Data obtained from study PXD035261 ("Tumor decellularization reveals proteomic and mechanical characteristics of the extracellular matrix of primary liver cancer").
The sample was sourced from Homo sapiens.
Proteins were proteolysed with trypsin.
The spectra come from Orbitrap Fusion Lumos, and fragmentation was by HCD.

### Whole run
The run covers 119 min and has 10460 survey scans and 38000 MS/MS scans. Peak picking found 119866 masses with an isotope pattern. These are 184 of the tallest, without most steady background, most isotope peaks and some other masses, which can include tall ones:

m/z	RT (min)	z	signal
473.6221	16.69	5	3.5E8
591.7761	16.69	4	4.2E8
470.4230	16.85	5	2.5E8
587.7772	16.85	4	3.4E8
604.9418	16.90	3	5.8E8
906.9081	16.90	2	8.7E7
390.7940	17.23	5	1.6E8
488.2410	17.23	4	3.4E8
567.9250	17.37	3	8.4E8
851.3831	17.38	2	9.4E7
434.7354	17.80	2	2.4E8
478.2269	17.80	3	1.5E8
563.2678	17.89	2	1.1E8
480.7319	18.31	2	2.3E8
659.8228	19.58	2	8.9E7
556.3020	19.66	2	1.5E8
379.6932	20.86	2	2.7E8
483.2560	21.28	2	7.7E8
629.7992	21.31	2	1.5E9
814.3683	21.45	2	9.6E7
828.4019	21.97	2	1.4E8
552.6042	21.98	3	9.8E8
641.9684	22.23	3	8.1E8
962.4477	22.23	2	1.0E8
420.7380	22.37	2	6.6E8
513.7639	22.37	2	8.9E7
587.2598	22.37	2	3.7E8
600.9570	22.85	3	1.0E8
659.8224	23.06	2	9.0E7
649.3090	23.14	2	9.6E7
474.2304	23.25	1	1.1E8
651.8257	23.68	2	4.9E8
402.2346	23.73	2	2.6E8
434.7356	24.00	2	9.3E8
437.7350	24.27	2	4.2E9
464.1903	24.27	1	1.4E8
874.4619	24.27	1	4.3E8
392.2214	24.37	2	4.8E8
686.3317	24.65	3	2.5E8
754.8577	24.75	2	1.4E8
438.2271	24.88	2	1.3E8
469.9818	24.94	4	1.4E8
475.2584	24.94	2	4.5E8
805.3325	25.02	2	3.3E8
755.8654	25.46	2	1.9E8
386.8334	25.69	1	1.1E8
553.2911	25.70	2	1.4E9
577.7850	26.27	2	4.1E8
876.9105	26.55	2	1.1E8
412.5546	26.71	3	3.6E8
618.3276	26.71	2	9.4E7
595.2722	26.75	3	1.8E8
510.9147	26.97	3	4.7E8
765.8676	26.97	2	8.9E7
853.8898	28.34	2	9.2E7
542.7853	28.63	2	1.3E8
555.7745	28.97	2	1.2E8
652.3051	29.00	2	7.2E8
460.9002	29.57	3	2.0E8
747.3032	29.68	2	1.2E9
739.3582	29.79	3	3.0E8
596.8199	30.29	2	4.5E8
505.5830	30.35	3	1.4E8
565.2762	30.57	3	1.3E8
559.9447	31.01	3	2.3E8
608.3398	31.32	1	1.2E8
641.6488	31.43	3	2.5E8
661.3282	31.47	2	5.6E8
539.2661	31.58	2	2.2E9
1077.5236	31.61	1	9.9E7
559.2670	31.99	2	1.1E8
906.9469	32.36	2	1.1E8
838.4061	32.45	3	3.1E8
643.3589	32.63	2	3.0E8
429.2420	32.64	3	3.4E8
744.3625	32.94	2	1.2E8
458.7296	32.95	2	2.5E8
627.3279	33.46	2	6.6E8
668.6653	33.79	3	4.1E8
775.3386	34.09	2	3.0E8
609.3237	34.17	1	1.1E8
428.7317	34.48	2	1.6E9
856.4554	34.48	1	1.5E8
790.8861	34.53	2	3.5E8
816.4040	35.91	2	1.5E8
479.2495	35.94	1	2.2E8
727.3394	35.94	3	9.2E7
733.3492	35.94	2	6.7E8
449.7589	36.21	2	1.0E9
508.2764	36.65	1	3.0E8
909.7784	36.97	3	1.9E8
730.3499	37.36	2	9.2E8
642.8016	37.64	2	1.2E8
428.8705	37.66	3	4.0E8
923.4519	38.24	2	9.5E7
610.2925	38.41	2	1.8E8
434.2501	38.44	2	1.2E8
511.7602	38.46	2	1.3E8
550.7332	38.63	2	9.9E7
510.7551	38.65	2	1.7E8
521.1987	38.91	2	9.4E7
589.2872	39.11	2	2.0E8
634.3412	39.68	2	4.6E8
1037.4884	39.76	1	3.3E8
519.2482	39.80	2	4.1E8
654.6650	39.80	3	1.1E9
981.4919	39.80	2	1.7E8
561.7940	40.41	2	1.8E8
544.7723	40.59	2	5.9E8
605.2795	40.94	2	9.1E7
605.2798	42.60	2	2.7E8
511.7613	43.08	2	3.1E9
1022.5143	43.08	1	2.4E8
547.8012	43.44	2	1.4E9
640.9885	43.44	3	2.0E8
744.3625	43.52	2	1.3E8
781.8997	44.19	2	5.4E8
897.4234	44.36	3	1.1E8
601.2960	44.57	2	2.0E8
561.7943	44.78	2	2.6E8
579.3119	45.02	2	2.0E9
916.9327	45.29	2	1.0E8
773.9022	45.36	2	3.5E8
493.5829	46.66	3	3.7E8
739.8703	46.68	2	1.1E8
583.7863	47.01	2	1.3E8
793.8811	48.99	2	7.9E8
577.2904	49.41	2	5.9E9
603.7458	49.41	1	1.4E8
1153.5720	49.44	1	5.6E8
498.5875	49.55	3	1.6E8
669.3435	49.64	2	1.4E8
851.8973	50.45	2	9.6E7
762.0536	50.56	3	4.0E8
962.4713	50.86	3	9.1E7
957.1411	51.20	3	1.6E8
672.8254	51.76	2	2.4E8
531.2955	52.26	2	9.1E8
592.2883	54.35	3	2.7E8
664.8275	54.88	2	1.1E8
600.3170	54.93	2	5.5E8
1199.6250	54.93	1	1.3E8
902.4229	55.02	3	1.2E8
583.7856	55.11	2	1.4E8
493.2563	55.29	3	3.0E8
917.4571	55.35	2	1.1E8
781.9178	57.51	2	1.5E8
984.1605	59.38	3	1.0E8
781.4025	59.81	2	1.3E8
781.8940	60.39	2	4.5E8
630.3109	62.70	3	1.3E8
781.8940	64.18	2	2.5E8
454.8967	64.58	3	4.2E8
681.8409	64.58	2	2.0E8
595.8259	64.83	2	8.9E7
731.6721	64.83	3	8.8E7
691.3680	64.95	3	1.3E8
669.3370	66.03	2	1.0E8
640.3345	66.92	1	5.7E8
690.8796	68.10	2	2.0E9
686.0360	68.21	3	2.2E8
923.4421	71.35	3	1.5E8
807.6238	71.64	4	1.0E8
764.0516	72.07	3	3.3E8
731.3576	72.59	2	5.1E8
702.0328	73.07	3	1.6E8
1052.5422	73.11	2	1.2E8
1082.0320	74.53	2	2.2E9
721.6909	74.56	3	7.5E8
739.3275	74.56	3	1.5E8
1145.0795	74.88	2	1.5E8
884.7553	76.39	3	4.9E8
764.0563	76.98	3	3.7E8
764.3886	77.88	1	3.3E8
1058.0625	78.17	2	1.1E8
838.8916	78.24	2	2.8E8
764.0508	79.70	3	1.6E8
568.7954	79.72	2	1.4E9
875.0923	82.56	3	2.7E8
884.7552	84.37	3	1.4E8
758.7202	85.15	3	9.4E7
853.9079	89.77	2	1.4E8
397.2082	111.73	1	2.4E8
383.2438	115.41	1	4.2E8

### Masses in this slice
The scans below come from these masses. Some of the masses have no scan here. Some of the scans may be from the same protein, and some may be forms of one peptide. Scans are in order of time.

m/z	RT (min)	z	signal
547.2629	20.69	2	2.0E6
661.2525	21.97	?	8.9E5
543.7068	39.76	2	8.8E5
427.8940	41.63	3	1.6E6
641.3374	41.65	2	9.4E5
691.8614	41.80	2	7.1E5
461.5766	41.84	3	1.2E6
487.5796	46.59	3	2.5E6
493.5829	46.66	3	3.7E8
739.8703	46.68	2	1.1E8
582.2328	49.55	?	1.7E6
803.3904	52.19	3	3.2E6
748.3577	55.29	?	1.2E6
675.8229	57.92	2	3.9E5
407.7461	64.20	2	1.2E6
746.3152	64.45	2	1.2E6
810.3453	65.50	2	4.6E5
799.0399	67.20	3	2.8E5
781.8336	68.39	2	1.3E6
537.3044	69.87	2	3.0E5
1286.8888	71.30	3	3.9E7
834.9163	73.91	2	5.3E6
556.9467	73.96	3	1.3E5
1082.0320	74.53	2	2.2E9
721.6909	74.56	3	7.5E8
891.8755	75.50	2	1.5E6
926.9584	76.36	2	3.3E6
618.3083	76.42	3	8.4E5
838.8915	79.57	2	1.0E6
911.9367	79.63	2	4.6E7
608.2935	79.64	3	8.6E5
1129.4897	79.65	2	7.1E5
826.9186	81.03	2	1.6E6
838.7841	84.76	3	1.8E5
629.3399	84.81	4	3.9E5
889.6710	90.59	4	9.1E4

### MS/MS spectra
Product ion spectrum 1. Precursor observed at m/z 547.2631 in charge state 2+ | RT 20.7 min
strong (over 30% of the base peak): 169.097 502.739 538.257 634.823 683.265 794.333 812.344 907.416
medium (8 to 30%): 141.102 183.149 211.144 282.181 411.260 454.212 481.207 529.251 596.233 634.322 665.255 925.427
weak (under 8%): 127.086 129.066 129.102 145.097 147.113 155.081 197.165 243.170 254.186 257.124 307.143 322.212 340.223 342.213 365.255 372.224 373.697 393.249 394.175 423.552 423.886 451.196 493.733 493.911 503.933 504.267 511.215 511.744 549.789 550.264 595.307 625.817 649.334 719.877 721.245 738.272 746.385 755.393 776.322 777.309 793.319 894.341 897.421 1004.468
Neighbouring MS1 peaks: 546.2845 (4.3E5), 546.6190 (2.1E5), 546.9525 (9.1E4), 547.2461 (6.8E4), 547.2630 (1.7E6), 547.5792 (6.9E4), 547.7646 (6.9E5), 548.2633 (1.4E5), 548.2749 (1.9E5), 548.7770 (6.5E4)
Annotation: none made
What it could be: unidentified

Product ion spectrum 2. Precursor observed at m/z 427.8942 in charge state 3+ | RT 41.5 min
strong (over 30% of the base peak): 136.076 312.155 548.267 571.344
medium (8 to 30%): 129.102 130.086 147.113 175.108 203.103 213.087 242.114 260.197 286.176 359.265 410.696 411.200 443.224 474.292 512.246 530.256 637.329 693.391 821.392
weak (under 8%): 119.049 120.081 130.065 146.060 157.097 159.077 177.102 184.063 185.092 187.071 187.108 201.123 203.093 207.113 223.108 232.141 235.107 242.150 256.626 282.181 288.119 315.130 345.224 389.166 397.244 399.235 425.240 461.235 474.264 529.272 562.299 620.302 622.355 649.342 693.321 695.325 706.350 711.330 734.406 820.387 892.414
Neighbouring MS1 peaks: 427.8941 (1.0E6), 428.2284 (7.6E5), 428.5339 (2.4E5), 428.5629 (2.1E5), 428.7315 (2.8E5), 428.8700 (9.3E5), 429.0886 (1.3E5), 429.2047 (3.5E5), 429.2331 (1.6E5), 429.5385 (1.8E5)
Annotation: {"136.076": "immonium Y", "571.344": "y_5", "312.155": "int. PDV", "548.267": "b_6", "286.176": "y_5(2+)", "530.256": "b_6-18", "213.087": "int. PD", "130.086": "y_1-17", "129.102": "y_1-18", "359.265": "y_3", "260.197": "y_2", "474.292": "y_4", "147.113": "y_1", "443.224": "b_5-18", "425.240": "int. PDVL", "185.092": "int. PD-28", "711.330": "b_7", "734.406": "y_6", "461.235": "b_5", "159.077": "int. GT", "693.321": "b_7-18"}
What it could be:
1) KSSGTSYPDVLK (confidence 99%)
Source protein: Serine protease 1 (PRSS1, P00760, Bos taurus), a common contaminant

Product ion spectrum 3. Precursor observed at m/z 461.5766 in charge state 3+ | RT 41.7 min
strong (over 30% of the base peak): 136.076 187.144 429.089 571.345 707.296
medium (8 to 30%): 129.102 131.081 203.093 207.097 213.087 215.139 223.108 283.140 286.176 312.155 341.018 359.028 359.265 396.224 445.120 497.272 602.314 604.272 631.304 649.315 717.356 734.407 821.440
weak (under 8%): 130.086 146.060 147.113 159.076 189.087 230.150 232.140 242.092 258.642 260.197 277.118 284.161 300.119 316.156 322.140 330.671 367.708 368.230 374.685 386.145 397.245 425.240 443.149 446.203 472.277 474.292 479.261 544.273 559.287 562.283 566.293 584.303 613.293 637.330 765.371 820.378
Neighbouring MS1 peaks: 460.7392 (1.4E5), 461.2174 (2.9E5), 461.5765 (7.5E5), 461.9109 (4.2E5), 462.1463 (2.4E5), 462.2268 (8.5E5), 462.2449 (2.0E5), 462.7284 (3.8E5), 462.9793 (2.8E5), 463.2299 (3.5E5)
Compared with scan 2, this peptide measures about 101.05 Da heavier. The peaks in common include that scan's y_1, y_2, y_3, y_4, y_5, y_5(2+) and y_6. Moved by the same mass: that scan's b_5 to 562.283 (b_6 here), b_6 to 649.315 (b_7 here).
Annotation: {"136.076": "immonium Y", "571.345": "y_5", "286.176": "y_5(2+)", "312.155": "int. PDV", "631.304": "b_7-18", "649.315": "b_7", "734.407": "y_6", "129.102": "y_1-18", "359.265": "y_3", "821.440": "y_7", "474.292": "y_4", "425.240": "int. PDVL", "147.113": "y_1", "544.273": "b_6-18", "260.197": "y_2", "316.156": "b_7-18(2+)", "562.283": "b_6", "130.086": "y_1-17", "367.708": "y_6(2+)", "230.150": "b_2"}
What it could be:
1) TKSSGTSYPDVLK (confidence 99%)
Source protein: Serine protease 1 (PRSS1, P00760, Bos taurus), a common contaminant

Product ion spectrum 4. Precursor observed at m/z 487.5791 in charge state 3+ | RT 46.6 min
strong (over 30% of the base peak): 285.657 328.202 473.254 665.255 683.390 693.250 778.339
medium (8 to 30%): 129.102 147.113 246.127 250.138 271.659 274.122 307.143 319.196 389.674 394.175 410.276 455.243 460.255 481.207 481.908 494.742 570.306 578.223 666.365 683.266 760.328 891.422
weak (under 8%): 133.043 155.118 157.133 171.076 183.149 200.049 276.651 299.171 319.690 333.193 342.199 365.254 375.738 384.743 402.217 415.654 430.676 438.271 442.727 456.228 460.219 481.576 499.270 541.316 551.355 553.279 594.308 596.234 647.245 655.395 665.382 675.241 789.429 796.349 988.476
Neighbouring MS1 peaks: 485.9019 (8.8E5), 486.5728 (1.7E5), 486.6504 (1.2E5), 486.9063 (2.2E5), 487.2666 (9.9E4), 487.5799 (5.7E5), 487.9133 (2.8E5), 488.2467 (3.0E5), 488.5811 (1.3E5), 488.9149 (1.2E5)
Annotation: none made
What it could be: unidentified

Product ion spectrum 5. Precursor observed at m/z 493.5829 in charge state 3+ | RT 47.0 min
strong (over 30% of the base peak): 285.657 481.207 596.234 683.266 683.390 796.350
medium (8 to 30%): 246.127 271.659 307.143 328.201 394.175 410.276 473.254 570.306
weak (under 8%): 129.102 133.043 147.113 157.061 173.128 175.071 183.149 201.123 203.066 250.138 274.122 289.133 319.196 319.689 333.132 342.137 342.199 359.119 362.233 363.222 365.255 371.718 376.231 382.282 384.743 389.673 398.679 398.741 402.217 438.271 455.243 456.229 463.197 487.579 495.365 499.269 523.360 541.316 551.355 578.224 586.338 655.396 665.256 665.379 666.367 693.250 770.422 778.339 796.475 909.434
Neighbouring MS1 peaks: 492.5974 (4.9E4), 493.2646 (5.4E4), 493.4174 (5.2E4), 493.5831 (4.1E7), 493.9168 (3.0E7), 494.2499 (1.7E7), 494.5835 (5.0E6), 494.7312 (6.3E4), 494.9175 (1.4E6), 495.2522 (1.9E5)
Annotation: {"683.266": "y_6", "683.390": "b_6", "285.657": "b_5(2+)", "796.350": "y_7", "481.207": "y_4", "596.234": "y_5", "473.254": "b_4", "570.306": "b_5", "307.143": "y_2", "394.175": "y_3", "410.276": "int. LKAP", "246.127": "a_2", "665.256": "y_6-18", "778.339": "y_7-18", "796.475": "b_7", "342.199": "b_6(2+)", "274.122": "b_2", "455.243": "b_4-18", "655.396": "a_6", "203.066": "int. SD", "402.217": "b_3", "333.132": "y_6-18(2+)", "398.679": "y_7(2+)", "487.579": "precursor-18(3+)", "342.137": "y_6(2+)", "666.367": "b_6-17", "129.102": "y_1-18", "133.043": "a_1", "201.123": "int. LS", "398.741": "b_7(2+)", "173.128": "int. LS-28", "665.379": "b_6-18", "175.071": "int. SS", "157.061": "int. SS-18", "578.224": "y_5-18", "389.673": "y_7-18(2+)", "909.434": "y_8", "289.133": "y_2-18", "147.113": "y_1", "463.197": "y_4-18", "456.229": "b_4-17"}
What it could be:
1) C(+57.02)LKAPILSDSSC(+57.02)K (confidence 99%)
Source protein: Serine protease 1 (PRSS1, P00760, Bos taurus), a common contaminant

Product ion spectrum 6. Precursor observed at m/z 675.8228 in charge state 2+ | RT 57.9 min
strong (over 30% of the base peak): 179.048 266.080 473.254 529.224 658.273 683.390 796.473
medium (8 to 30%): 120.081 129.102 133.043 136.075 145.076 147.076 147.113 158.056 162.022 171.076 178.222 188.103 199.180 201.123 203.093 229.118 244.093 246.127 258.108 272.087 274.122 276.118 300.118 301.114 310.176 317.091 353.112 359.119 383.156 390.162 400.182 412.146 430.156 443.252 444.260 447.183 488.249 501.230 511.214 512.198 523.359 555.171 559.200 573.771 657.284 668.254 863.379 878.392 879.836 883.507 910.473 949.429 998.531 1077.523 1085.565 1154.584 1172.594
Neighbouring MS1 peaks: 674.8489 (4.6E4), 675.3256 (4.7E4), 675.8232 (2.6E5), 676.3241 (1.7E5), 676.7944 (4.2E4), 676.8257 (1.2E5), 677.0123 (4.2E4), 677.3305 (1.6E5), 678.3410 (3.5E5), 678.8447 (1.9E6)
Against scan 5, the neutral mass is about 128.10 Da lighter. The peaks in common include scan 5's b_2, b_4, b_6 and b_7. Moved by the same mass: that scan's y_2 to 179.048 (y_1 here), y_3 to 266.080 (y_2 here), y_4 to 353.112 (y_3 here), y_6 to 555.171 (y_5 here), y_7 to 668.254 (y_6 here).
Annotation: {"179.048": "y_1", "266.080": "y_2", "473.254": "b_4", "796.473": "b_7", "683.390": "b_6", "246.127": "a_2", "1172.594": "b_11", "1085.565": "b_10", "353.112": "y_3", "998.531": "b_9", "668.254": "y_6", "878.392": "y_8", "274.122": "b_2", "1077.523": "y_10", "555.171": "y_5", "133.043": "a_1", "201.123": "int. LS", "883.507": "b_8", "1154.584": "b_11-18", "949.429": "y_9"}
What it could be:
1) C(+57.02)LKAPILSDSSC(+57.02) (confidence 99%)
Source protein: Serine protease 1 (PRSS1, P00760, Bos taurus), a common contaminant

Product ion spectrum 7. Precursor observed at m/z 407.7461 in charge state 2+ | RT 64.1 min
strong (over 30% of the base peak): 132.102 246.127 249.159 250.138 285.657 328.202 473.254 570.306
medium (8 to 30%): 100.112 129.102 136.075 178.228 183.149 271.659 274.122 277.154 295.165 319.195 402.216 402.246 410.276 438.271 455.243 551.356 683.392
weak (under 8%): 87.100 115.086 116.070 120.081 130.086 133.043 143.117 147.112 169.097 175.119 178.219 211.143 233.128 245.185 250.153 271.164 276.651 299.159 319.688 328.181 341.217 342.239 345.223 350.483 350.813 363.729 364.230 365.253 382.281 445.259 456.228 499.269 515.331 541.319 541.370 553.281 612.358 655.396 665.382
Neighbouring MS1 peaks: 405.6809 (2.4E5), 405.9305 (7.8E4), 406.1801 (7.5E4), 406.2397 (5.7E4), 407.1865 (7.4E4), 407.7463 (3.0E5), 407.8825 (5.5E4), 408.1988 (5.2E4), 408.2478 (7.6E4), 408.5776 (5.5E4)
Relative to scan 6, the neutral mass is about 536.15 Da lighter. The peaks in common include scan 6's b_2, b_4 and b_6. Shifted by that mass: scan 6's y_6 to 132.102 (y_1 here), y_8 to 342.239 (y_3 here), y_10 to 541.370 (y_5 here).
Annotation: {"285.657": "b_5(2+)", "473.254": "b_4", "132.102": "y_1", "570.306": "b_5", "246.127": "a_2", "683.392": "b_6", "455.243": "b_4-18", "183.149": "int. PI-28", "402.216": "b_3", "274.122": "b_2", "410.276": "int. LKAP", "541.370": "y_5", "456.228": "b_4-17", "342.239": "y_3", "211.143": "int. PI", "445.259": "a_4", "655.396": "a_6", "665.382": "b_6-18", "169.097": "int. AP", "276.651": "b_5-18(2+)", "133.043": "a_1", "245.185": "y_2", "553.281": "b_5-17"}
What it could be:
1) C(+57.02)LKAPIL (confidence 95%)
Source protein: Serine protease 1 (PRSS1, P00760, Bos taurus), a common contaminant

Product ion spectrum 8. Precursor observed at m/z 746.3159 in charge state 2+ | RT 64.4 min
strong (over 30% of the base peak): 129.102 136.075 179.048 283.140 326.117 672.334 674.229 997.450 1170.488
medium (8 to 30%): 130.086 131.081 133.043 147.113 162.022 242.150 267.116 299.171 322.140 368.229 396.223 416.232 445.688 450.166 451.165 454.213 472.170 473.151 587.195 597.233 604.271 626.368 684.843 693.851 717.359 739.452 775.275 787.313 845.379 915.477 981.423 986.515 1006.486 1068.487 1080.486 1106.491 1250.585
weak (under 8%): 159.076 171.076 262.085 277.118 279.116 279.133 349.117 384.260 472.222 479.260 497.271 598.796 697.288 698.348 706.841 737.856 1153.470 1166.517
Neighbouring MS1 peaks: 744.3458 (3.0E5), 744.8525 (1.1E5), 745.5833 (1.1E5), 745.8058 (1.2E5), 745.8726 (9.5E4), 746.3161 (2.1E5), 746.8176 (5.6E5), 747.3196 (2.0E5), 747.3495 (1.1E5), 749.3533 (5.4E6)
Annotation: {"136.075": "immonium Y", "179.048": "y_1", "283.140": "int. PGQ", "326.117": "y_2", "1170.488": "y_10", "674.229": "y_5", "396.223": "int. PGQI", "299.171": "int. GQI", "775.275": "y_6", "473.151": "y_3", "587.195": "y_4", "1106.491": "y_10-64", "717.359": "b_7", "450.166": "int. TSNM(+15.99)", "133.043": "immonium C(cam)", "322.140": "b_3", "131.081": "a_2", "604.271": "b_6", "159.076": "b_2", "497.271": "int. PGQIT", "1166.517": "b_11", "1153.470": "y_10-17", "349.117": "int. SNM(+15.99)"}
What it could be:
1) SAYPGQITSNM(+15.99)FC(+57.02) (confidence 99%)
Source protein: Serine protease 1 (PRSS1, P00760, Bos taurus), a common contaminant

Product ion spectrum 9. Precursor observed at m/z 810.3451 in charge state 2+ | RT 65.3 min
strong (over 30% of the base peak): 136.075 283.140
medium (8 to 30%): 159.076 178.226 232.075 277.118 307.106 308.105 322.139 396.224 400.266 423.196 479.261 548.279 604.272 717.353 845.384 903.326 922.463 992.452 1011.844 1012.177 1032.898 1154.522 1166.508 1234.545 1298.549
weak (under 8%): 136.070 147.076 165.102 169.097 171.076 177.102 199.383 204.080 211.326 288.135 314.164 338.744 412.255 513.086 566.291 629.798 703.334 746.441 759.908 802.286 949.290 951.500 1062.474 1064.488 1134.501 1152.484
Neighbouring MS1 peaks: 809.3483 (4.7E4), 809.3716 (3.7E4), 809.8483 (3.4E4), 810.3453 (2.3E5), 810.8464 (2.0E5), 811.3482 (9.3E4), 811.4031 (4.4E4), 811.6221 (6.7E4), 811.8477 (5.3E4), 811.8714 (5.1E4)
Against scan 8, this peptide measures about 128.06 Da heavier. The peaks in common include that scan's b_2, b_3, b_6, b_7 and b_11. Moved by the same mass: scan 8's y_1 to 307.106 (y_3 here), y_5 to 802.286 (y_7 here), y_6 to 903.326 (y_8 here), y_10 to 1298.549 (y_12 here).
Annotation: {"136.075": "immonium Y", "283.140": "int. PGQ", "1298.549": "y_12", "307.106": "y_3", "396.224": "int. PGQI", "717.353": "b_7", "322.139": "b_3", "604.272": "b_6", "903.326": "y_8", "1234.545": "y_12-64", "159.076": "b_2", "1166.508": "b_11", "802.286": "y_7", "147.076": "y_2"}
What it could be:
1) SAYPGQITSNM(+15.99)FC(+57.02)AG (confidence 99%)
Source protein: Serine protease 1 (PRSS1, P00760, Bos taurus), a common contaminant

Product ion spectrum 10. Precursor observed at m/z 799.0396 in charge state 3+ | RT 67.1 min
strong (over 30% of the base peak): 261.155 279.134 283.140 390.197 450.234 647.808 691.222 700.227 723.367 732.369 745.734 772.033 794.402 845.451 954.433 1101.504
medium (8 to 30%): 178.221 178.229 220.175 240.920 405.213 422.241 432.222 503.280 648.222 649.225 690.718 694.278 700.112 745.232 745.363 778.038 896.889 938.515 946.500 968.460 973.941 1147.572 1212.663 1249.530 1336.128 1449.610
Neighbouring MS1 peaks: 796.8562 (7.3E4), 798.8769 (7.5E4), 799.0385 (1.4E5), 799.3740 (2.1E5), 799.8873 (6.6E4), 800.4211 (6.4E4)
Annotation: {"794.402": "y_8", "954.433": "y_9", "450.234": "b_4", "1101.504": "y_10", "723.367": "y_7", "261.155": "y_3", "283.140": "int. PGQ", "845.451": "b_8", "390.197": "y_4", "647.808": "b_12(2+)", "732.369": "b_7", "503.280": "y_5", "946.500": "b_9", "1147.572": "b_11", "432.222": "b_4-18", "422.241": "a_4", "1449.610": "y_13", "405.213": "int. AGYL"}
What it could be:
1) KSAYPGQITSNM(+15.99)FC(+57.02)AGYLEGGK (confidence 99%)
Source protein: Serine protease 1 (PRSS1, P00760, Bos taurus), a common contaminant

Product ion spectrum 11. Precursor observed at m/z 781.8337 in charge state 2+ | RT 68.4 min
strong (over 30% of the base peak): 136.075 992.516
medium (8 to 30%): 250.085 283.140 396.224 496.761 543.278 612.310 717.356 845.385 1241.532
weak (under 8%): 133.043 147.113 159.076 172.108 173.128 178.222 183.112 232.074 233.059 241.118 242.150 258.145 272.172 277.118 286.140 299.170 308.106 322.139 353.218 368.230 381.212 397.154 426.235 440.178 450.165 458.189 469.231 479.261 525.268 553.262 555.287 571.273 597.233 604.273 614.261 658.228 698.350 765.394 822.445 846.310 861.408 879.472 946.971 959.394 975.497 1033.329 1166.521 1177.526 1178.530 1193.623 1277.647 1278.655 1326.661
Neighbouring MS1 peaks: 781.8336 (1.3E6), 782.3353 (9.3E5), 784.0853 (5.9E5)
Relative to scan 9, the neutral mass is about 57.02 Da lighter. Recurring here: that scan's b_2, b_3, b_6, b_7 and b_11. Shifted by that mass: scan 9's y_3 to 250.085 (y_2 here), y_8 to 846.310 (y_7 here), y_12 to 1241.532 (y_11 here).
Annotation: {"136.075": "immonium Y", "250.085": "y_2", "283.140": "int. PGQ", "1241.532": "y_11", "396.224": "int. PGQI", "717.356": "b_7", "604.273": "b_6", "450.165": "int. TSNM(+15.99)", "322.139": "b_3", "133.043": "immonium C(cam)", "846.310": "y_7", "1166.521": "b_11", "299.170": "int. GQI", "397.154": "y_3", "658.228": "y_5", "1177.526": "y_11-64", "232.074": "y_2-18", "959.394": "y_8", "159.076": "b_2"}
What it could be:
1) SAYPGQITSNM(+15.99)FC(+57.02)A (confidence 99%)
Source protein: Serine protease 1 (PRSS1, P00760, Bos taurus), a common contaminant

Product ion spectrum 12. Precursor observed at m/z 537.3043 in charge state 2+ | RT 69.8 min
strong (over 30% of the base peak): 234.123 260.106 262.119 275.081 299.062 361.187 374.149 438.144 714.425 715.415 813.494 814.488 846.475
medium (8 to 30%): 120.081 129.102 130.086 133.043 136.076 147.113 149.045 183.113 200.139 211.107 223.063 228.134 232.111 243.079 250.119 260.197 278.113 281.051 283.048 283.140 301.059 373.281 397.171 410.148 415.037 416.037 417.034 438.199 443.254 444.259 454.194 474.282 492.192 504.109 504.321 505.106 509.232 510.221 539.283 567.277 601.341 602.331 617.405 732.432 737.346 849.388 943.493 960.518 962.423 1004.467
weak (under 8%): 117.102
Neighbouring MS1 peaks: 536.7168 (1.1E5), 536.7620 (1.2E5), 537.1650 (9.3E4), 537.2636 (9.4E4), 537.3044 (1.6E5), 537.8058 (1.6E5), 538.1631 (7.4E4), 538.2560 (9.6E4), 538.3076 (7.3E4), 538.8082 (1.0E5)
Annotation: {"714.425": "y_6-18", "846.475": "y_7", "960.518": "y_8", "228.134": "b_2", "147.113": "y_1", "260.197": "y_2", "732.432": "y_6", "504.321": "y_4", "617.405": "y_5", "129.102": "y_1-18", "211.107": "b_2-17", "373.281": "y_3", "943.493": "y_8-17", "130.086": "y_1-17", "200.139": "a_2"}
What it could be:
1) LNNDIMLIK (confidence 99%)
Source protein: Serine protease 1 (PRSS1, P00760, Bos taurus) (or a close relative), a common contaminant

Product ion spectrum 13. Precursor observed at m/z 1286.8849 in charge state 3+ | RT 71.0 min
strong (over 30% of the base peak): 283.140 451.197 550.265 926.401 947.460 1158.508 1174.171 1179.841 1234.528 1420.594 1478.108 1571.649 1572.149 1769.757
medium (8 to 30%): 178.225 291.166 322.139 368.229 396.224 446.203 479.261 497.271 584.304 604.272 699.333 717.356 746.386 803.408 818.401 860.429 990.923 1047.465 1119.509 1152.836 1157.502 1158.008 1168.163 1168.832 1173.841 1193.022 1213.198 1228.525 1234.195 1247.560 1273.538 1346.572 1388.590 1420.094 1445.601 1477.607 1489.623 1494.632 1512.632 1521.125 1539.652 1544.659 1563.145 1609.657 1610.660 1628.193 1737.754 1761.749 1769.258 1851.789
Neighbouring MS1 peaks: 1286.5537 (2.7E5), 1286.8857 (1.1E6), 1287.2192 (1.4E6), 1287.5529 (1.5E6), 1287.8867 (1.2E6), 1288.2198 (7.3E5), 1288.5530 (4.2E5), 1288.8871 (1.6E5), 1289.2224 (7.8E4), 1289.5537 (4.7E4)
Relative to scan 9, the neutral mass is about 2238.96 Da heavier. Shared peaks include that scan's b_3, b_6 and b_7.
Annotation: {"1179.841": "y_34(3+)", "1572.149": "y_30(2+) 13C", "283.140": "int. PGQ", "1234.528": "y_35(3+) 13C", "451.197": "y_4", "947.460": "y_10", "1769.757": "y_34(2+) 13C", "1571.649": "y_30(2+)", "1478.108": "y_28(2+) 13C", "1158.508": "y_23(2+) 13C2", "550.265": "y_5", "1420.594": "y_27(2+) 13C", "926.401": "y_19(2+)", "396.224": "int. PGQI", "1494.632": "y_15", "1521.125": "y_29(2+)", "717.356": "b_7", "1119.509": "y_12", "1158.008": "y_23(2+) 13C", "291.166": "y_3", "1234.195": "y_35(3+)", "1628.193": "y_31(2+)", "746.386": "y_7", "1477.607": "y_28(2+)", "990.923": "y_20(2+)", "604.272": "b_6", "1047.465": "y_21(2+)", "1346.572": "y_26(2+)", "860.429": "y_9", "1737.754": "y_17", "1539.652": "y_30-64(2+)", "1769.258": "y_34(2+)", "322.139": "b_3", "497.271": "int. PGQIT", "1445.601": "y_28-64(2+)", "1157.502": "y_23(2+)", "803.408": "y_8", "1420.094": "y_27(2+)", "1851.789": "y_19", "1610.660": "y_16 13C", "1563.145": "y_30-17(2+)", "1193.022": "y_24(2+)", "1609.657": "y_16", "1247.560": "y_13", "446.203": "int. YPGQ", "584.304": "int. PGQITS", "818.401": "b_8"}
What it could be:
1) SAYPGQITSN(+0.98)M(+15.99)FC(+57.02)AGYLEGGKDSC(+57.02)QGDSGGPVVC(+57.02)SGK (confidence 98%)
Source protein: Serine protease 1 (PRSS1, P00760, Bos taurus), a common contaminant

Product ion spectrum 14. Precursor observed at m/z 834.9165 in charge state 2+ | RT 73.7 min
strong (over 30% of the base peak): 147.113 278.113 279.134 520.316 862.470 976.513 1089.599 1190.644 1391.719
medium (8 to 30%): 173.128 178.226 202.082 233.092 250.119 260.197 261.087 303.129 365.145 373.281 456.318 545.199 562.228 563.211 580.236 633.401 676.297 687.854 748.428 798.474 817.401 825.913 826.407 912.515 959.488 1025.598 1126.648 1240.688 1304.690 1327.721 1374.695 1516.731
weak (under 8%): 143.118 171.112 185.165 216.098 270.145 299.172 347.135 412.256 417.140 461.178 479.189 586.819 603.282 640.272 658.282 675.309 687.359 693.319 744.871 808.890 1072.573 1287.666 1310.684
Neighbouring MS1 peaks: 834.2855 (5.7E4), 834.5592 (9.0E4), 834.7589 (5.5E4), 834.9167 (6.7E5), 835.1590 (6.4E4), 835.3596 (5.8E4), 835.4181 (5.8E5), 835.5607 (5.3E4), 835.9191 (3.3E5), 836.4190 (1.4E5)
Compared with scan 12, the neutral mass is about 595.22 Da heavier. The peaks in common include scan 12's y_1, y_2 and y_3.
Annotation: {"976.513": "y_8", "278.113": "b_2", "1089.599": "y_9", "1190.644": "y_10", "1391.719": "y_12", "862.470": "y_7", "147.113": "y_1", "520.316": "y_4", "912.515": "y_8-64", "1327.721": "y_12-64", "1304.690": "y_11", "260.197": "y_2", "1025.598": "y_9-64", "365.145": "b_3", "748.428": "y_6", "826.407": "precursor-17(2+)", "373.281": "y_3", "1240.688": "y_11-64", "1126.648": "y_10-64", "1374.695": "y_12-17", "261.087": "b_2-17", "633.401": "y_5", "303.129": "int. SNT", "202.082": "int. NS", "825.913": "precursor-18(2+)", "563.211": "b_5-17", "959.488": "y_8-17", "580.236": "b_5", "798.474": "y_7-64", "687.854": "y_12-17(2+)", "456.318": "y_4-64", "676.297": "b_6-17", "562.228": "b_5-18", "250.119": "a_2", "461.178": "b_4-18", "675.309": "b_6-18", "687.359": "y_12-18(2+)", "479.189": "b_4", "1287.666": "y_11-17", "216.098": "int. NT", "586.819": "y_10-18(2+)", "744.871": "y_13-17(2+)", "1072.573": "y_9-17", "347.135": "b_3-18", "693.319": "b_6"}
What it could be:
1) YNSNTLNNDIM(+15.99)LIK (confidence 99%)
Source protein: Serine protease 1 (PRSS1, P00760, Bos taurus), a common contaminant

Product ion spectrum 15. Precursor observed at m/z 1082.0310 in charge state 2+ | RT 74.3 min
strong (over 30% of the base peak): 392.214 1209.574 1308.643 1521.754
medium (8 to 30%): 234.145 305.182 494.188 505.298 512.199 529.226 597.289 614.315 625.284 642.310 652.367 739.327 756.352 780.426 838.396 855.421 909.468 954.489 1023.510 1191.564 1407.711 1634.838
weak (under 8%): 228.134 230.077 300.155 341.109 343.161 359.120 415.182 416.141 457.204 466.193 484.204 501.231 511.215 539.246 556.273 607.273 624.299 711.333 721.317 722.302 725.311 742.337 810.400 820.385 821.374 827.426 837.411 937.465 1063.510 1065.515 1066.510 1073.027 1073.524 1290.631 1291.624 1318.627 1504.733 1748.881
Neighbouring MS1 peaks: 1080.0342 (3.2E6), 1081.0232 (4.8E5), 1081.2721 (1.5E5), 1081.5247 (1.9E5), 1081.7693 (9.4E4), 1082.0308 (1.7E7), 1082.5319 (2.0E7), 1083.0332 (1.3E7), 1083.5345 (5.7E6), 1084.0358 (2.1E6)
Annotation: {"1308.643": "y_12", "1209.574": "y_11", "1521.754": "y_14", "392.214": "y_4", "1407.711": "y_13", "855.421": "b_8", "529.226": "b_5", "505.298": "y_5", "652.367": "y_6", "642.310": "b_6", "1634.838": "y_15", "512.199": "b_5-17", "838.396": "b_8-17", "234.145": "y_2", "739.327": "b_7-17", "909.468": "y_8", "305.182": "y_3", "954.489": "b_9", "780.426": "y_7", "1023.510": "y_9", "1191.564": "y_11-18", "625.284": "b_6-17", "756.352": "b_7", "614.315": "a_6", "230.077": "int. DN", "1073.524": "precursor-17(2+)", "1504.733": "y_14-17", "343.161": "int. DNI", "511.215": "b_5-18", "1291.624": "y_12-17", "937.465": "b_9-17", "300.155": "b_3", "415.182": "b_4", "501.231": "a_5", "827.426": "a_8", "416.141": "int. GEDN", "1748.881": "y_16", "837.411": "b_8-18", "341.109": "int. EDN-18", "624.299": "b_6-18", "1290.631": "y_12-18", "228.134": "int. NI", "359.120": "int. EDN", "1073.027": "precursor-18(2+)", "1063.510": "y_10-17", "457.204": "int. DNIN", "1066.510": "b_10-17", "1065.515": "b_10-18"}
What it could be:
1) LGEDNINVVEGNEQFISASK (confidence 99%)
Source protein: Serine protease 1 (PRSS1, P00760, Bos taurus), a common contaminant

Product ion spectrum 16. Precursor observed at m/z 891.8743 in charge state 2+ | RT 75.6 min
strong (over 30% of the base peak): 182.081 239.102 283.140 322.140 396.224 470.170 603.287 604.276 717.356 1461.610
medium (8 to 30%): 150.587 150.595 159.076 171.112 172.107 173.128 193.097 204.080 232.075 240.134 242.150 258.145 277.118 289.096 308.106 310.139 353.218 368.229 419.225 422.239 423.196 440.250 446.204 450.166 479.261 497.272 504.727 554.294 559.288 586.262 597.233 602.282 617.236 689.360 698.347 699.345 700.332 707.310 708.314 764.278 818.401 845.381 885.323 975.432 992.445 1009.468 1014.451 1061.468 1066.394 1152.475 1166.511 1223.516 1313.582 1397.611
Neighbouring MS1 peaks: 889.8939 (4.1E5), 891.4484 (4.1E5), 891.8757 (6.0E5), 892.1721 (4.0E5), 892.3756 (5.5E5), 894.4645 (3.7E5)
Relative to scan 9, this peptide measures about 163.06 Da heavier. The peaks in common include that scan's b_2, b_3, b_6, b_7 and b_11. Moved by the same mass: that scan's y_2 to 310.139 (y_3 here), y_3 to 470.170 (y_4 here), y_8 to 1066.394 (y_9 here), y_12 to 1461.610 (y_13 here).
Annotation: {"283.140": "int. PGQ", "717.356": "b_7", "1461.610": "y_13", "182.081": "y_1", "396.224": "int. PGQI", "322.140": "b_3", "604.276": "b_6", "239.102": "y_2", "470.170": "y_4", "1166.511": "b_11", "1066.394": "y_9", "497.272": "int. PGQIT", "1397.611": "y_13-64", "310.139": "y_3", "689.360": "a_7", "159.076": "b_2", "617.236": "y_5", "289.096": "int. C(+57.02)AG", "818.401": "b_8", "699.345": "b_7-18", "450.166": "int. TSNM(+15.99)", "446.204": "int. YPGQ", "1313.582": "b_12", "700.332": "b_7-17", "764.278": "y_6", "586.262": "b_6-18"}
What it could be:
1) SAYPGQITSNM(+15.99)FC(+57.02)AGY (confidence 99%)
Source protein: Serine protease 1 (PRSS1, P00760, Bos taurus), a common contaminant

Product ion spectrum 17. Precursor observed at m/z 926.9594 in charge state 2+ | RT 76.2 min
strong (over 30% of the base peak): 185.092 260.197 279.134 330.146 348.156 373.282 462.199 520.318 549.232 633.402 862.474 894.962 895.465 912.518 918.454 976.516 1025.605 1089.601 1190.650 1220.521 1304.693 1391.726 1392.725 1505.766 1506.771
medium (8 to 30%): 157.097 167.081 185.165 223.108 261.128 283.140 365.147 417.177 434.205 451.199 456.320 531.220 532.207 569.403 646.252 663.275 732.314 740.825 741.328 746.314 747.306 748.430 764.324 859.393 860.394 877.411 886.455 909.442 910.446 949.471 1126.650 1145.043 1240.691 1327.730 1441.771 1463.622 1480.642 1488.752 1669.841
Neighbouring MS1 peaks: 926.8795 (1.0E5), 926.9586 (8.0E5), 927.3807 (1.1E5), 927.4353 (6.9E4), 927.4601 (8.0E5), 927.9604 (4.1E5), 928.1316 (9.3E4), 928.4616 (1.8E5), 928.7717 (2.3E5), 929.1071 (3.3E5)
Against scan 14, this peptide measures about 184.09 Da heavier. The peaks in common include that scan's y_5, y_6, y_7, y_8, y_9, y_10, y_11 and y_12. Moved by the same mass: scan 14's b_2 to 462.199 (b_4 here), b_3 to 549.232 (b_5 here), b_4 to 663.275 (b_6 here), b_5 to 764.324 (b_7 here), b_6 to 877.411 (b_8 here).
Annotation: {"895.465": "precursor-64(2+) 13C", "976.516": "y_8", "894.962": "precursor-64(2+)", "918.454": "precursor-17(2+)", "1089.601": "y_9", "185.092": "b_2", "462.199": "b_4", "1190.650": "y_10", "1392.725": "y_12 13C", "1304.693": "y_11", "1391.726": "y_12", "633.402": "y_5", "260.197": "y_2", "520.318": "y_4", "1220.521": "b_11", "912.518": "y_8-64", "1506.771": "y_13 13C", "1505.766": "y_13", "330.146": "b_3-18", "862.474": "y_7", "373.282": "y_3", "348.156": "b_3", "1025.605": "y_9-64", "549.232": "b_5", "1126.650": "y_10-64", "157.097": "a_2", "663.275": "b_6", "456.320": "y_4-64", "1327.730": "y_12-64", "167.081": "b_2-18", "1240.691": "y_11-64", "1441.771": "y_13-64", "569.403": "y_5-64", "746.314": "b_7-18", "646.252": "b_6-17", "434.205": "a_4", "531.220": "b_5-18", "748.430": "y_6", "764.324": "b_7", "877.411": "b_8", "1480.642": "b_13", "261.128": "int. IM(+15.99)", "365.147": "int. SYN", "532.207": "b_5-17", "1463.622": "b_13-17", "859.393": "b_8-18", "417.177": "int. NSNT", "1488.752": "y_13-17"}
What it could be:
1) PSYNSNTLNNDIM(+15.99)LIK (confidence 99%)
Source protein: Serine protease 1 (PRSS1, P00760, Bos taurus), a common contaminant

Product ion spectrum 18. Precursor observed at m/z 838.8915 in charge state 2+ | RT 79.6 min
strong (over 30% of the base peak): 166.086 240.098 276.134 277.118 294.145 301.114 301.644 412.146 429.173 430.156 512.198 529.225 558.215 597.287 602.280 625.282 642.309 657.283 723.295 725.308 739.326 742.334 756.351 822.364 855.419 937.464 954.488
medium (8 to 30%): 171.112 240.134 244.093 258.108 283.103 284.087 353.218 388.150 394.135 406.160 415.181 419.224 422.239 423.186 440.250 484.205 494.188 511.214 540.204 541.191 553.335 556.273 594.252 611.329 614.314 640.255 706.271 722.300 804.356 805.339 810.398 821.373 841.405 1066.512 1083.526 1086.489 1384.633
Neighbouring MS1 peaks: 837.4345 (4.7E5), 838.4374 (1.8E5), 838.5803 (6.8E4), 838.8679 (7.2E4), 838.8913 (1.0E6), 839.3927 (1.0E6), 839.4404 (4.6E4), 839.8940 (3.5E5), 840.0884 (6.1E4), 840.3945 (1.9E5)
Against scan 15, this peptide measures about 486.28 Da lighter. Recurring here: that scan's b_4, b_5, b_6, b_7, b_8 and b_9. Shifted by that mass: that scan's y_6 to 166.086 (y_1 here), y_7 to 294.145 (y_2 here), y_8 to 423.186 (y_3 here), y_11 to 723.295 (y_6 here), y_12 to 822.364 (y_7 here).
Annotation: {"855.419": "b_8", "822.364": "y_7", "276.134": "y_2-18", "529.225": "b_5", "277.118": "y_2-17", "294.145": "y_2", "642.309": "b_6", "301.114": "int. EGN", "512.198": "b_5-17", "739.326": "b_7-17", "625.282": "b_6-17", "954.488": "b_9", "723.295": "y_6", "430.156": "int. EGNE", "756.351": "b_7", "429.173": "int. GNEQ", "166.086": "y_1", "937.464": "b_9-17", "240.098": "int. EQ-18", "283.103": "int. EGN-18", "258.108": "int. EQ", "511.214": "b_5-18", "614.314": "a_6", "1083.526": "b_10", "406.160": "y_3-17", "594.252": "y_5", "415.181": "b_4", "805.339": "y_7-17", "804.356": "y_7-18", "423.186": "y_3", "706.271": "y_6-17", "1066.512": "b_10-17", "171.112": "b_2", "244.093": "int. NE"}
What it could be:
1) LGEDNINVVEGNEQF (confidence 99%)
Source protein: Serine protease 1 (PRSS1, P00760, Bos taurus), a common contaminant

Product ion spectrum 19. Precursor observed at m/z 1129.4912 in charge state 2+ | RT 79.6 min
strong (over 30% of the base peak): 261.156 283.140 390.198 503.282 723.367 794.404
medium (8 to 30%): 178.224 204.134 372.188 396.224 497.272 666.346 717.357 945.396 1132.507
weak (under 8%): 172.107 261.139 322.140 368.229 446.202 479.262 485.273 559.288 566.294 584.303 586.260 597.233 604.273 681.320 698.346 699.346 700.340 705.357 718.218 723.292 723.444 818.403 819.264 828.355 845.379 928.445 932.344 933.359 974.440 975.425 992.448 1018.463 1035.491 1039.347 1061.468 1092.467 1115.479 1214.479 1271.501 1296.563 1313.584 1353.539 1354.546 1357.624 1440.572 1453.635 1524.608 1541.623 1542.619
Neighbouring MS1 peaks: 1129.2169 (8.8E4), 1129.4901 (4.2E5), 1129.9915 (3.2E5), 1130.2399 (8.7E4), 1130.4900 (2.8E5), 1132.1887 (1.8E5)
Compared with scan 10, this peptide measures about 137.13 Da lighter. The peaks in common include scan 10's y_3, y_4, y_5, y_7 and y_8.
Annotation: {"723.367": "y_7", "503.282": "y_5", "261.156": "y_3", "390.198": "y_4", "794.404": "y_8", "283.140": "int. PGQ", "666.346": "y_6", "396.224": "int. PGQI", "945.396": "y_9", "717.357": "b_7", "372.188": "y_4-18", "204.134": "y_2", "497.272": "int. PGQIT", "604.273": "b_6", "705.357": "y_7-18", "1542.619": "y_14 13C", "1440.572": "y_13", "584.303": "int. PGQITS", "1541.623": "y_14", "1313.584": "b_12", "1524.608": "y_14-17", "1092.467": "y_10", "818.403": "b_8", "699.346": "b_7-18", "446.202": "int. YPGQ", "322.140": "b_3", "485.273": "y_5-18", "1354.546": "y_12 13C", "586.260": "b_6-18", "1296.563": "b_12-17", "1353.539": "y_12"}
What it could be:
1) SAYPGQITSNM(+15.99)FC(+47.98)AGYLEGGK (confidence 90%)
Source protein: Serine protease 1 (PRSS1, P00760, Bos taurus), a common contaminant

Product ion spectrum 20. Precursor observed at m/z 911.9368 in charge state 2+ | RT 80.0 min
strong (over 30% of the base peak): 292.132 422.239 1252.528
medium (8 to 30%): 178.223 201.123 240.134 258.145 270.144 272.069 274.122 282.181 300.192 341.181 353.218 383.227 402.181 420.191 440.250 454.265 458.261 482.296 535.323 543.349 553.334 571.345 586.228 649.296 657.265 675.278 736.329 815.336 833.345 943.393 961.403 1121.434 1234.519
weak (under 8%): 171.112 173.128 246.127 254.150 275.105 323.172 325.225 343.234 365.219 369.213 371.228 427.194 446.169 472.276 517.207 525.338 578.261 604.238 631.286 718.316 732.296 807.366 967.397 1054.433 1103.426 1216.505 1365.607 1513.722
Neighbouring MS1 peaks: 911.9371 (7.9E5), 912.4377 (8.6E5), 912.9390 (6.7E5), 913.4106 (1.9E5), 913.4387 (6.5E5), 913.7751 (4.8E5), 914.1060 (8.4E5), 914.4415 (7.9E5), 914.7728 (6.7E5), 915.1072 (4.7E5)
Annotation: {"1252.528": "y_12", "292.132": "y_2", "440.250": "b_5-18", "1234.519": "y_12-18", "553.334": "b_6-18", "240.134": "b_3-18", "353.218": "b_4-18", "736.329": "y_7", "420.191": "y_3", "258.145": "b_3", "458.261": "b_5", "571.345": "b_6", "649.296": "y_6", "402.181": "y_3-18", "274.122": "y_2-18", "543.349": "a_6", "201.123": "int. SI", "371.228": "b_4", "517.207": "int. PTSC(+57.02)A", "578.261": "y_5", "1365.607": "y_13", "967.397": "y_9", "604.238": "int. PTSC(+57.02)AS", "718.316": "y_7-18", "807.366": "y_8", "631.286": "y_6-18", "171.112": "b_2", "1054.433": "y_10", "343.234": "a_4", "173.128": "int. SI-28", "1513.722": "b_16-18", "446.169": "int. PTSC(+57.02)"}
What it could be:
1) VASISLPTSC(+57.02)ASAGTQC(+57.02)L (confidence 99%)
Source protein: Serine protease 1 (PRSS1, P00760, Bos taurus), a common contaminant

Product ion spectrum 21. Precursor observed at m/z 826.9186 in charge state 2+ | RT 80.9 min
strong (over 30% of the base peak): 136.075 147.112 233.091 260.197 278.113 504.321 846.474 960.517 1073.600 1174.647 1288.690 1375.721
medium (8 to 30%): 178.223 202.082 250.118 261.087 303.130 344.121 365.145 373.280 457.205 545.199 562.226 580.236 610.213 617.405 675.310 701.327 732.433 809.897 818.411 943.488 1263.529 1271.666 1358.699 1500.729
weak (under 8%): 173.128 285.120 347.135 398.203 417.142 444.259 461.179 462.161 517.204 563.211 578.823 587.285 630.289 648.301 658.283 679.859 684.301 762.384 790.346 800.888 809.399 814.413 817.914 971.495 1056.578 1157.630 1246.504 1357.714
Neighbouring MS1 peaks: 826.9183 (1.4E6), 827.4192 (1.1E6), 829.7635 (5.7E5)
Against scan 14, this peptide measures about 16.00 Da lighter. The peaks in common include that scan's b_2, b_3, b_5, y_1, y_2 and y_3. Moved by the same mass: that scan's y_4 to 504.321, y_5 to 617.405, y_6 to 732.433, y_7 to 846.474, y_8 to 960.517.
Annotation: {"960.517": "y_8", "1073.600": "y_9", "136.075": "immonium Y", "1375.721": "y_12", "278.113": "b_2", "1174.647": "y_10", "504.321": "y_4", "846.474": "y_7", "1288.690": "y_11", "260.197": "y_2", "147.112": "y_1", "261.087": "b_2-17", "617.405": "y_5", "373.280": "y_3", "732.433": "y_6", "202.082": "int. NS", "818.411": "precursor-17(2+)", "1358.699": "y_12-17", "365.145": "b_3", "250.118": "a_2", "457.205": "int. LNND", "1271.666": "y_11-17", "580.236": "b_5", "344.121": "int. NND", "303.130": "int. SNT", "1263.529": "b_11-17", "943.488": "y_8-17", "675.310": "b_6-18", "562.226": "b_5-18", "285.120": "int. SNT-18", "1056.578": "y_9-17", "817.914": "precursor-18(2+)", "462.161": "b_4-17", "461.179": "b_4-18", "347.135": "b_3-18", "1157.630": "y_10-17", "1357.714": "y_12-18", "563.211": "b_5-17", "578.823": "y_10-18(2+)"}
What it could be:
1) YNSNTLNNDIMLIK (confidence 99%)
Source protein: Serine protease 1 (PRSS1, P00760, Bos taurus), a common contaminant

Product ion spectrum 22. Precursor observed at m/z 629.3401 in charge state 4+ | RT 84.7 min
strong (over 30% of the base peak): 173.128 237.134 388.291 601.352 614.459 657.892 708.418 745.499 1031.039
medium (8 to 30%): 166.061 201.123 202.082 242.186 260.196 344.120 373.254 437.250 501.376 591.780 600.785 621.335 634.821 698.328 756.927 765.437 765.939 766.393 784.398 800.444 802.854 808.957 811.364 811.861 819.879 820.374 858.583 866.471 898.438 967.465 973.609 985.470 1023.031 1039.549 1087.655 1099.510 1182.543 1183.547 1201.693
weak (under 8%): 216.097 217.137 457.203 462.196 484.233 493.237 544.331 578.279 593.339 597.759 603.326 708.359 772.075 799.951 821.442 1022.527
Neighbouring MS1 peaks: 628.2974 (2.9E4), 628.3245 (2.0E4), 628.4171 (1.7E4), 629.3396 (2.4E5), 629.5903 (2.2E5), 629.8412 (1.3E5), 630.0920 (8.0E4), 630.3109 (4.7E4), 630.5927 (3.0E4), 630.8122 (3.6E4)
Annotation: {"173.128": "a_2", "745.499": "y_6", "601.352": "y_10(2+)", "237.134": "int. VH", "614.459": "y_5", "708.418": "y_12(2+)", "657.892": "y_11(2+)", "388.291": "y_3", "1031.039": "y_18-17(2+)", "201.123": "b_2", "898.438": "b_8", "437.250": "b_4", "501.376": "y_4", "784.398": "b_7", "1201.693": "y_10", "1039.549": "y_18(2+)", "820.374": "b_15-17(2+)", "1087.655": "y_9", "260.196": "y_2", "858.583": "y_7", "800.444": "y_14-17(2+)", "765.939": "y_13(2+) 13C", "973.609": "y_8", "766.393": "b_7-18", "985.470": "b_9", "765.437": "y_13(2+)", "600.785": "b_11(2+)", "373.254": "y_6(2+)", "808.957": "y_14(2+)", "756.927": "y_13-17(2+)", "1183.547": "b_11-17", "819.879": "b_15-18(2+)", "591.780": "b_11-18(2+)", "621.335": "b_6", "344.120": "int. NND", "1182.543": "b_11-18", "202.082": "int. NS", "967.465": "b_9-18", "242.186": "y_2-18", "1099.510": "b_10", "593.339": "a_6", "462.196": "int. PSYN", "799.951": "y_14-18(2+)", "484.233": "b_9-18(2+)", "216.097": "int. NT", "493.237": "b_9(2+)", "544.331": "y_9(2+)", "772.075": "y_20(3+)", "603.326": "b_6-18", "457.203": "int. LNND"}
What it could be:
1) SIVHPSYNSNTLNNDIMLIKLK (confidence 99%)
Source protein: Serine protease 1 (PRSS1, P00760, Bos taurus), a common contaminant

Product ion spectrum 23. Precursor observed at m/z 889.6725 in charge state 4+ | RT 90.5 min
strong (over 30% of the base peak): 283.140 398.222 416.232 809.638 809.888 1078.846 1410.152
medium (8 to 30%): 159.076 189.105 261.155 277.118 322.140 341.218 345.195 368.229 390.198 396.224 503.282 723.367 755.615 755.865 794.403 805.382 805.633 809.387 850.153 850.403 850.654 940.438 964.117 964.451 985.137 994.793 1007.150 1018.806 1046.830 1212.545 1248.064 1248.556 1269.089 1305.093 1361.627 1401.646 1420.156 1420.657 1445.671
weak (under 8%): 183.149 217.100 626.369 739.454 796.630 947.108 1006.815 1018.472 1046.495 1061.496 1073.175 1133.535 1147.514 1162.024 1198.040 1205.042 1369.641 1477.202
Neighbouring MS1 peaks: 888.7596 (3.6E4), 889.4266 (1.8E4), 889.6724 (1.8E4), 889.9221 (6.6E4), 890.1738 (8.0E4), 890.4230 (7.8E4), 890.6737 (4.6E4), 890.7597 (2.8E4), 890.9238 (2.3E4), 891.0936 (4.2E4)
Against scan 10, the neutral mass is about 1160.56 Da heavier. Shared peaks include scan 10's y_3, y_4, y_5, y_7 and y_8.
Annotation: {"416.232": "b_4", "398.222": "b_4-18", "964.451": "b_28(3+) 13C", "189.105": "a_2", "261.155": "y_3", "345.195": "b_3", "1212.545": "y_23-17(2+)", "1445.671": "b_28(2+)", "322.140": "int. SAY", "964.117": "b_28(3+)", "390.198": "y_4", "723.367": "y_7", "1018.806": "b_29(3+) 13C", "503.282": "y_5", "794.403": "y_8", "626.369": "b_6", "739.454": "b_7", "217.100": "b_2", "1018.472": "b_29(3+)"}
What it could be:
1) CLKAPILSDSSCKSAYP(+15.99)GQITSNMFCAGYLEGGK (confidence 75%)
2) CLKAPILSDSSCKSAYPGQITSNM(+15.99)FCAGYLEGGK (confidence 15%)
The fragments leave the site open.
Source protein: Serine protease 1 (PRSS1, P00760, Bos taurus), a common contaminant

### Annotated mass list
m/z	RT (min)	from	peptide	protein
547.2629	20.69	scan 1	unassigned	-
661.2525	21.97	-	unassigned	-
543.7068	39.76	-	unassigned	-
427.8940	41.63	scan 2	KSSGTSYPDVLK	PRSS1 of Bos taurus, a contaminant
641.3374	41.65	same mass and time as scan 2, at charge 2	KSSGTSYPDVLK	PRSS1 of Bos taurus, a contaminant
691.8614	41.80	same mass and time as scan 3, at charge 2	TKSSGTSYPDVLK	PRSS1 of Bos taurus, a contaminant
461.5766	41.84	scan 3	TKSSGTSYPDVLK	PRSS1 of Bos taurus, a contaminant
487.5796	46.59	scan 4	unassigned	-
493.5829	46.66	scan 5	C(+57.02)LKAPILSDSSC(+57.02)K	PRSS1 of Bos taurus, a contaminant
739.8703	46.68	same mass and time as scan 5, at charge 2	C(+57.02)LKAPILSDSSC(+57.02)K	PRSS1 of Bos taurus, a contaminant
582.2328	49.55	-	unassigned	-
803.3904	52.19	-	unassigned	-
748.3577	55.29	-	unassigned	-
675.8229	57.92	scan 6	C(+57.02)LKAPILSDSSC(+57.02)	PRSS1 of Bos taurus, a contaminant
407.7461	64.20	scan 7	C(+57.02)LKAPIL	PRSS1 of Bos taurus, a contaminant
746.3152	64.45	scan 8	SAYPGQITSNM(+15.99)FC(+57.02)	PRSS1 of Bos taurus, a contaminant
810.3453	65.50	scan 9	SAYPGQITSNM(+15.99)FC(+57.02)AG	PRSS1 of Bos taurus, a contaminant
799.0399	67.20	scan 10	KSAYPGQITSNM(+15.99)FC(+57.02)AGYLEGGK	PRSS1 of Bos taurus, a contaminant
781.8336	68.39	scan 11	SAYPGQITSNM(+15.99)FC(+57.02)A	PRSS1 of Bos taurus, a contaminant
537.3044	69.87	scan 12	LNNDIMLIK	PRSS1 of Bos taurus (or a close relative), a contaminant
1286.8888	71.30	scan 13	SAYPGQITSN(+0.98)M(+15.99)FC(+57.02)AGYLEGGKDSC(+57.02)QGDSGGPVVC(+57.02)SGK	PRSS1 of Bos taurus, a contaminant
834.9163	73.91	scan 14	YNSNTLNNDIM(+15.99)LIK	PRSS1 of Bos taurus, a contaminant
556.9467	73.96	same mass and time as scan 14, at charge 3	YNSNTLNNDIM(+15.99)LIK	PRSS1 of Bos taurus, a contaminant
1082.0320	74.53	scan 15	LGEDNINVVEGNEQFISASK	PRSS1 of Bos taurus, a contaminant
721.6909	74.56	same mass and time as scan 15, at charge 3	LGEDNINVVEGNEQFISASK	PRSS1 of Bos taurus, a contaminant
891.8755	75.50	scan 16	SAYPGQITSNM(+15.99)FC(+57.02)AGY	PRSS1 of Bos taurus, a contaminant
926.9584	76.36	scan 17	PSYNSNTLNNDIM(+15.99)LIK	PRSS1 of Bos taurus, a contaminant
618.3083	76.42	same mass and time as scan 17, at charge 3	PSYNSNTLNNDIM(+15.99)LIK	PRSS1 of Bos taurus, a contaminant
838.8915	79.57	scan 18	LGEDNINVVEGNEQF	PRSS1 of Bos taurus, a contaminant
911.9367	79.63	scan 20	VASISLPTSC(+57.02)ASAGTQC(+57.02)L	PRSS1 of Bos taurus, a contaminant
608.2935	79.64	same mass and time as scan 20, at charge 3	VASISLPTSC(+57.02)ASAGTQC(+57.02)L	PRSS1 of Bos taurus, a contaminant
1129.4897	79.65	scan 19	SAYPGQITSNM(+15.99)FC(+47.98)AGYLEGGK	PRSS1 of Bos taurus, a contaminant
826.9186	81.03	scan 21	YNSNTLNNDIMLIK	PRSS1 of Bos taurus, a contaminant
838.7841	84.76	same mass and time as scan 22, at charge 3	SIVHPSYNSNTLNNDIMLIKLK	PRSS1 of Bos taurus, a contaminant
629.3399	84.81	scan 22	SIVHPSYNSNTLNNDIMLIKLK	PRSS1 of Bos taurus, a contaminant
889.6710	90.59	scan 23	CLKAPILSDSSCKSAYP(+15.99)GQITSNMFCAGYLEGGK (site uncertain)	PRSS1 of Bos taurus, a contaminant

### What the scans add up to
- Scans 2, 3, 5, 6, 7, 8, 9, 10, 11, 12, 13, 14, 15, 16, 17, 18, 19, 20, 21, 22 and 23: 20 peptides of Serine protease 1 (PRSS1, P00760, Bos taurus), a common contaminant. These scans cover residues 73-114, 123-140 and 147-209 of its 246 residues. 1 of the peptides could also come from a close relative.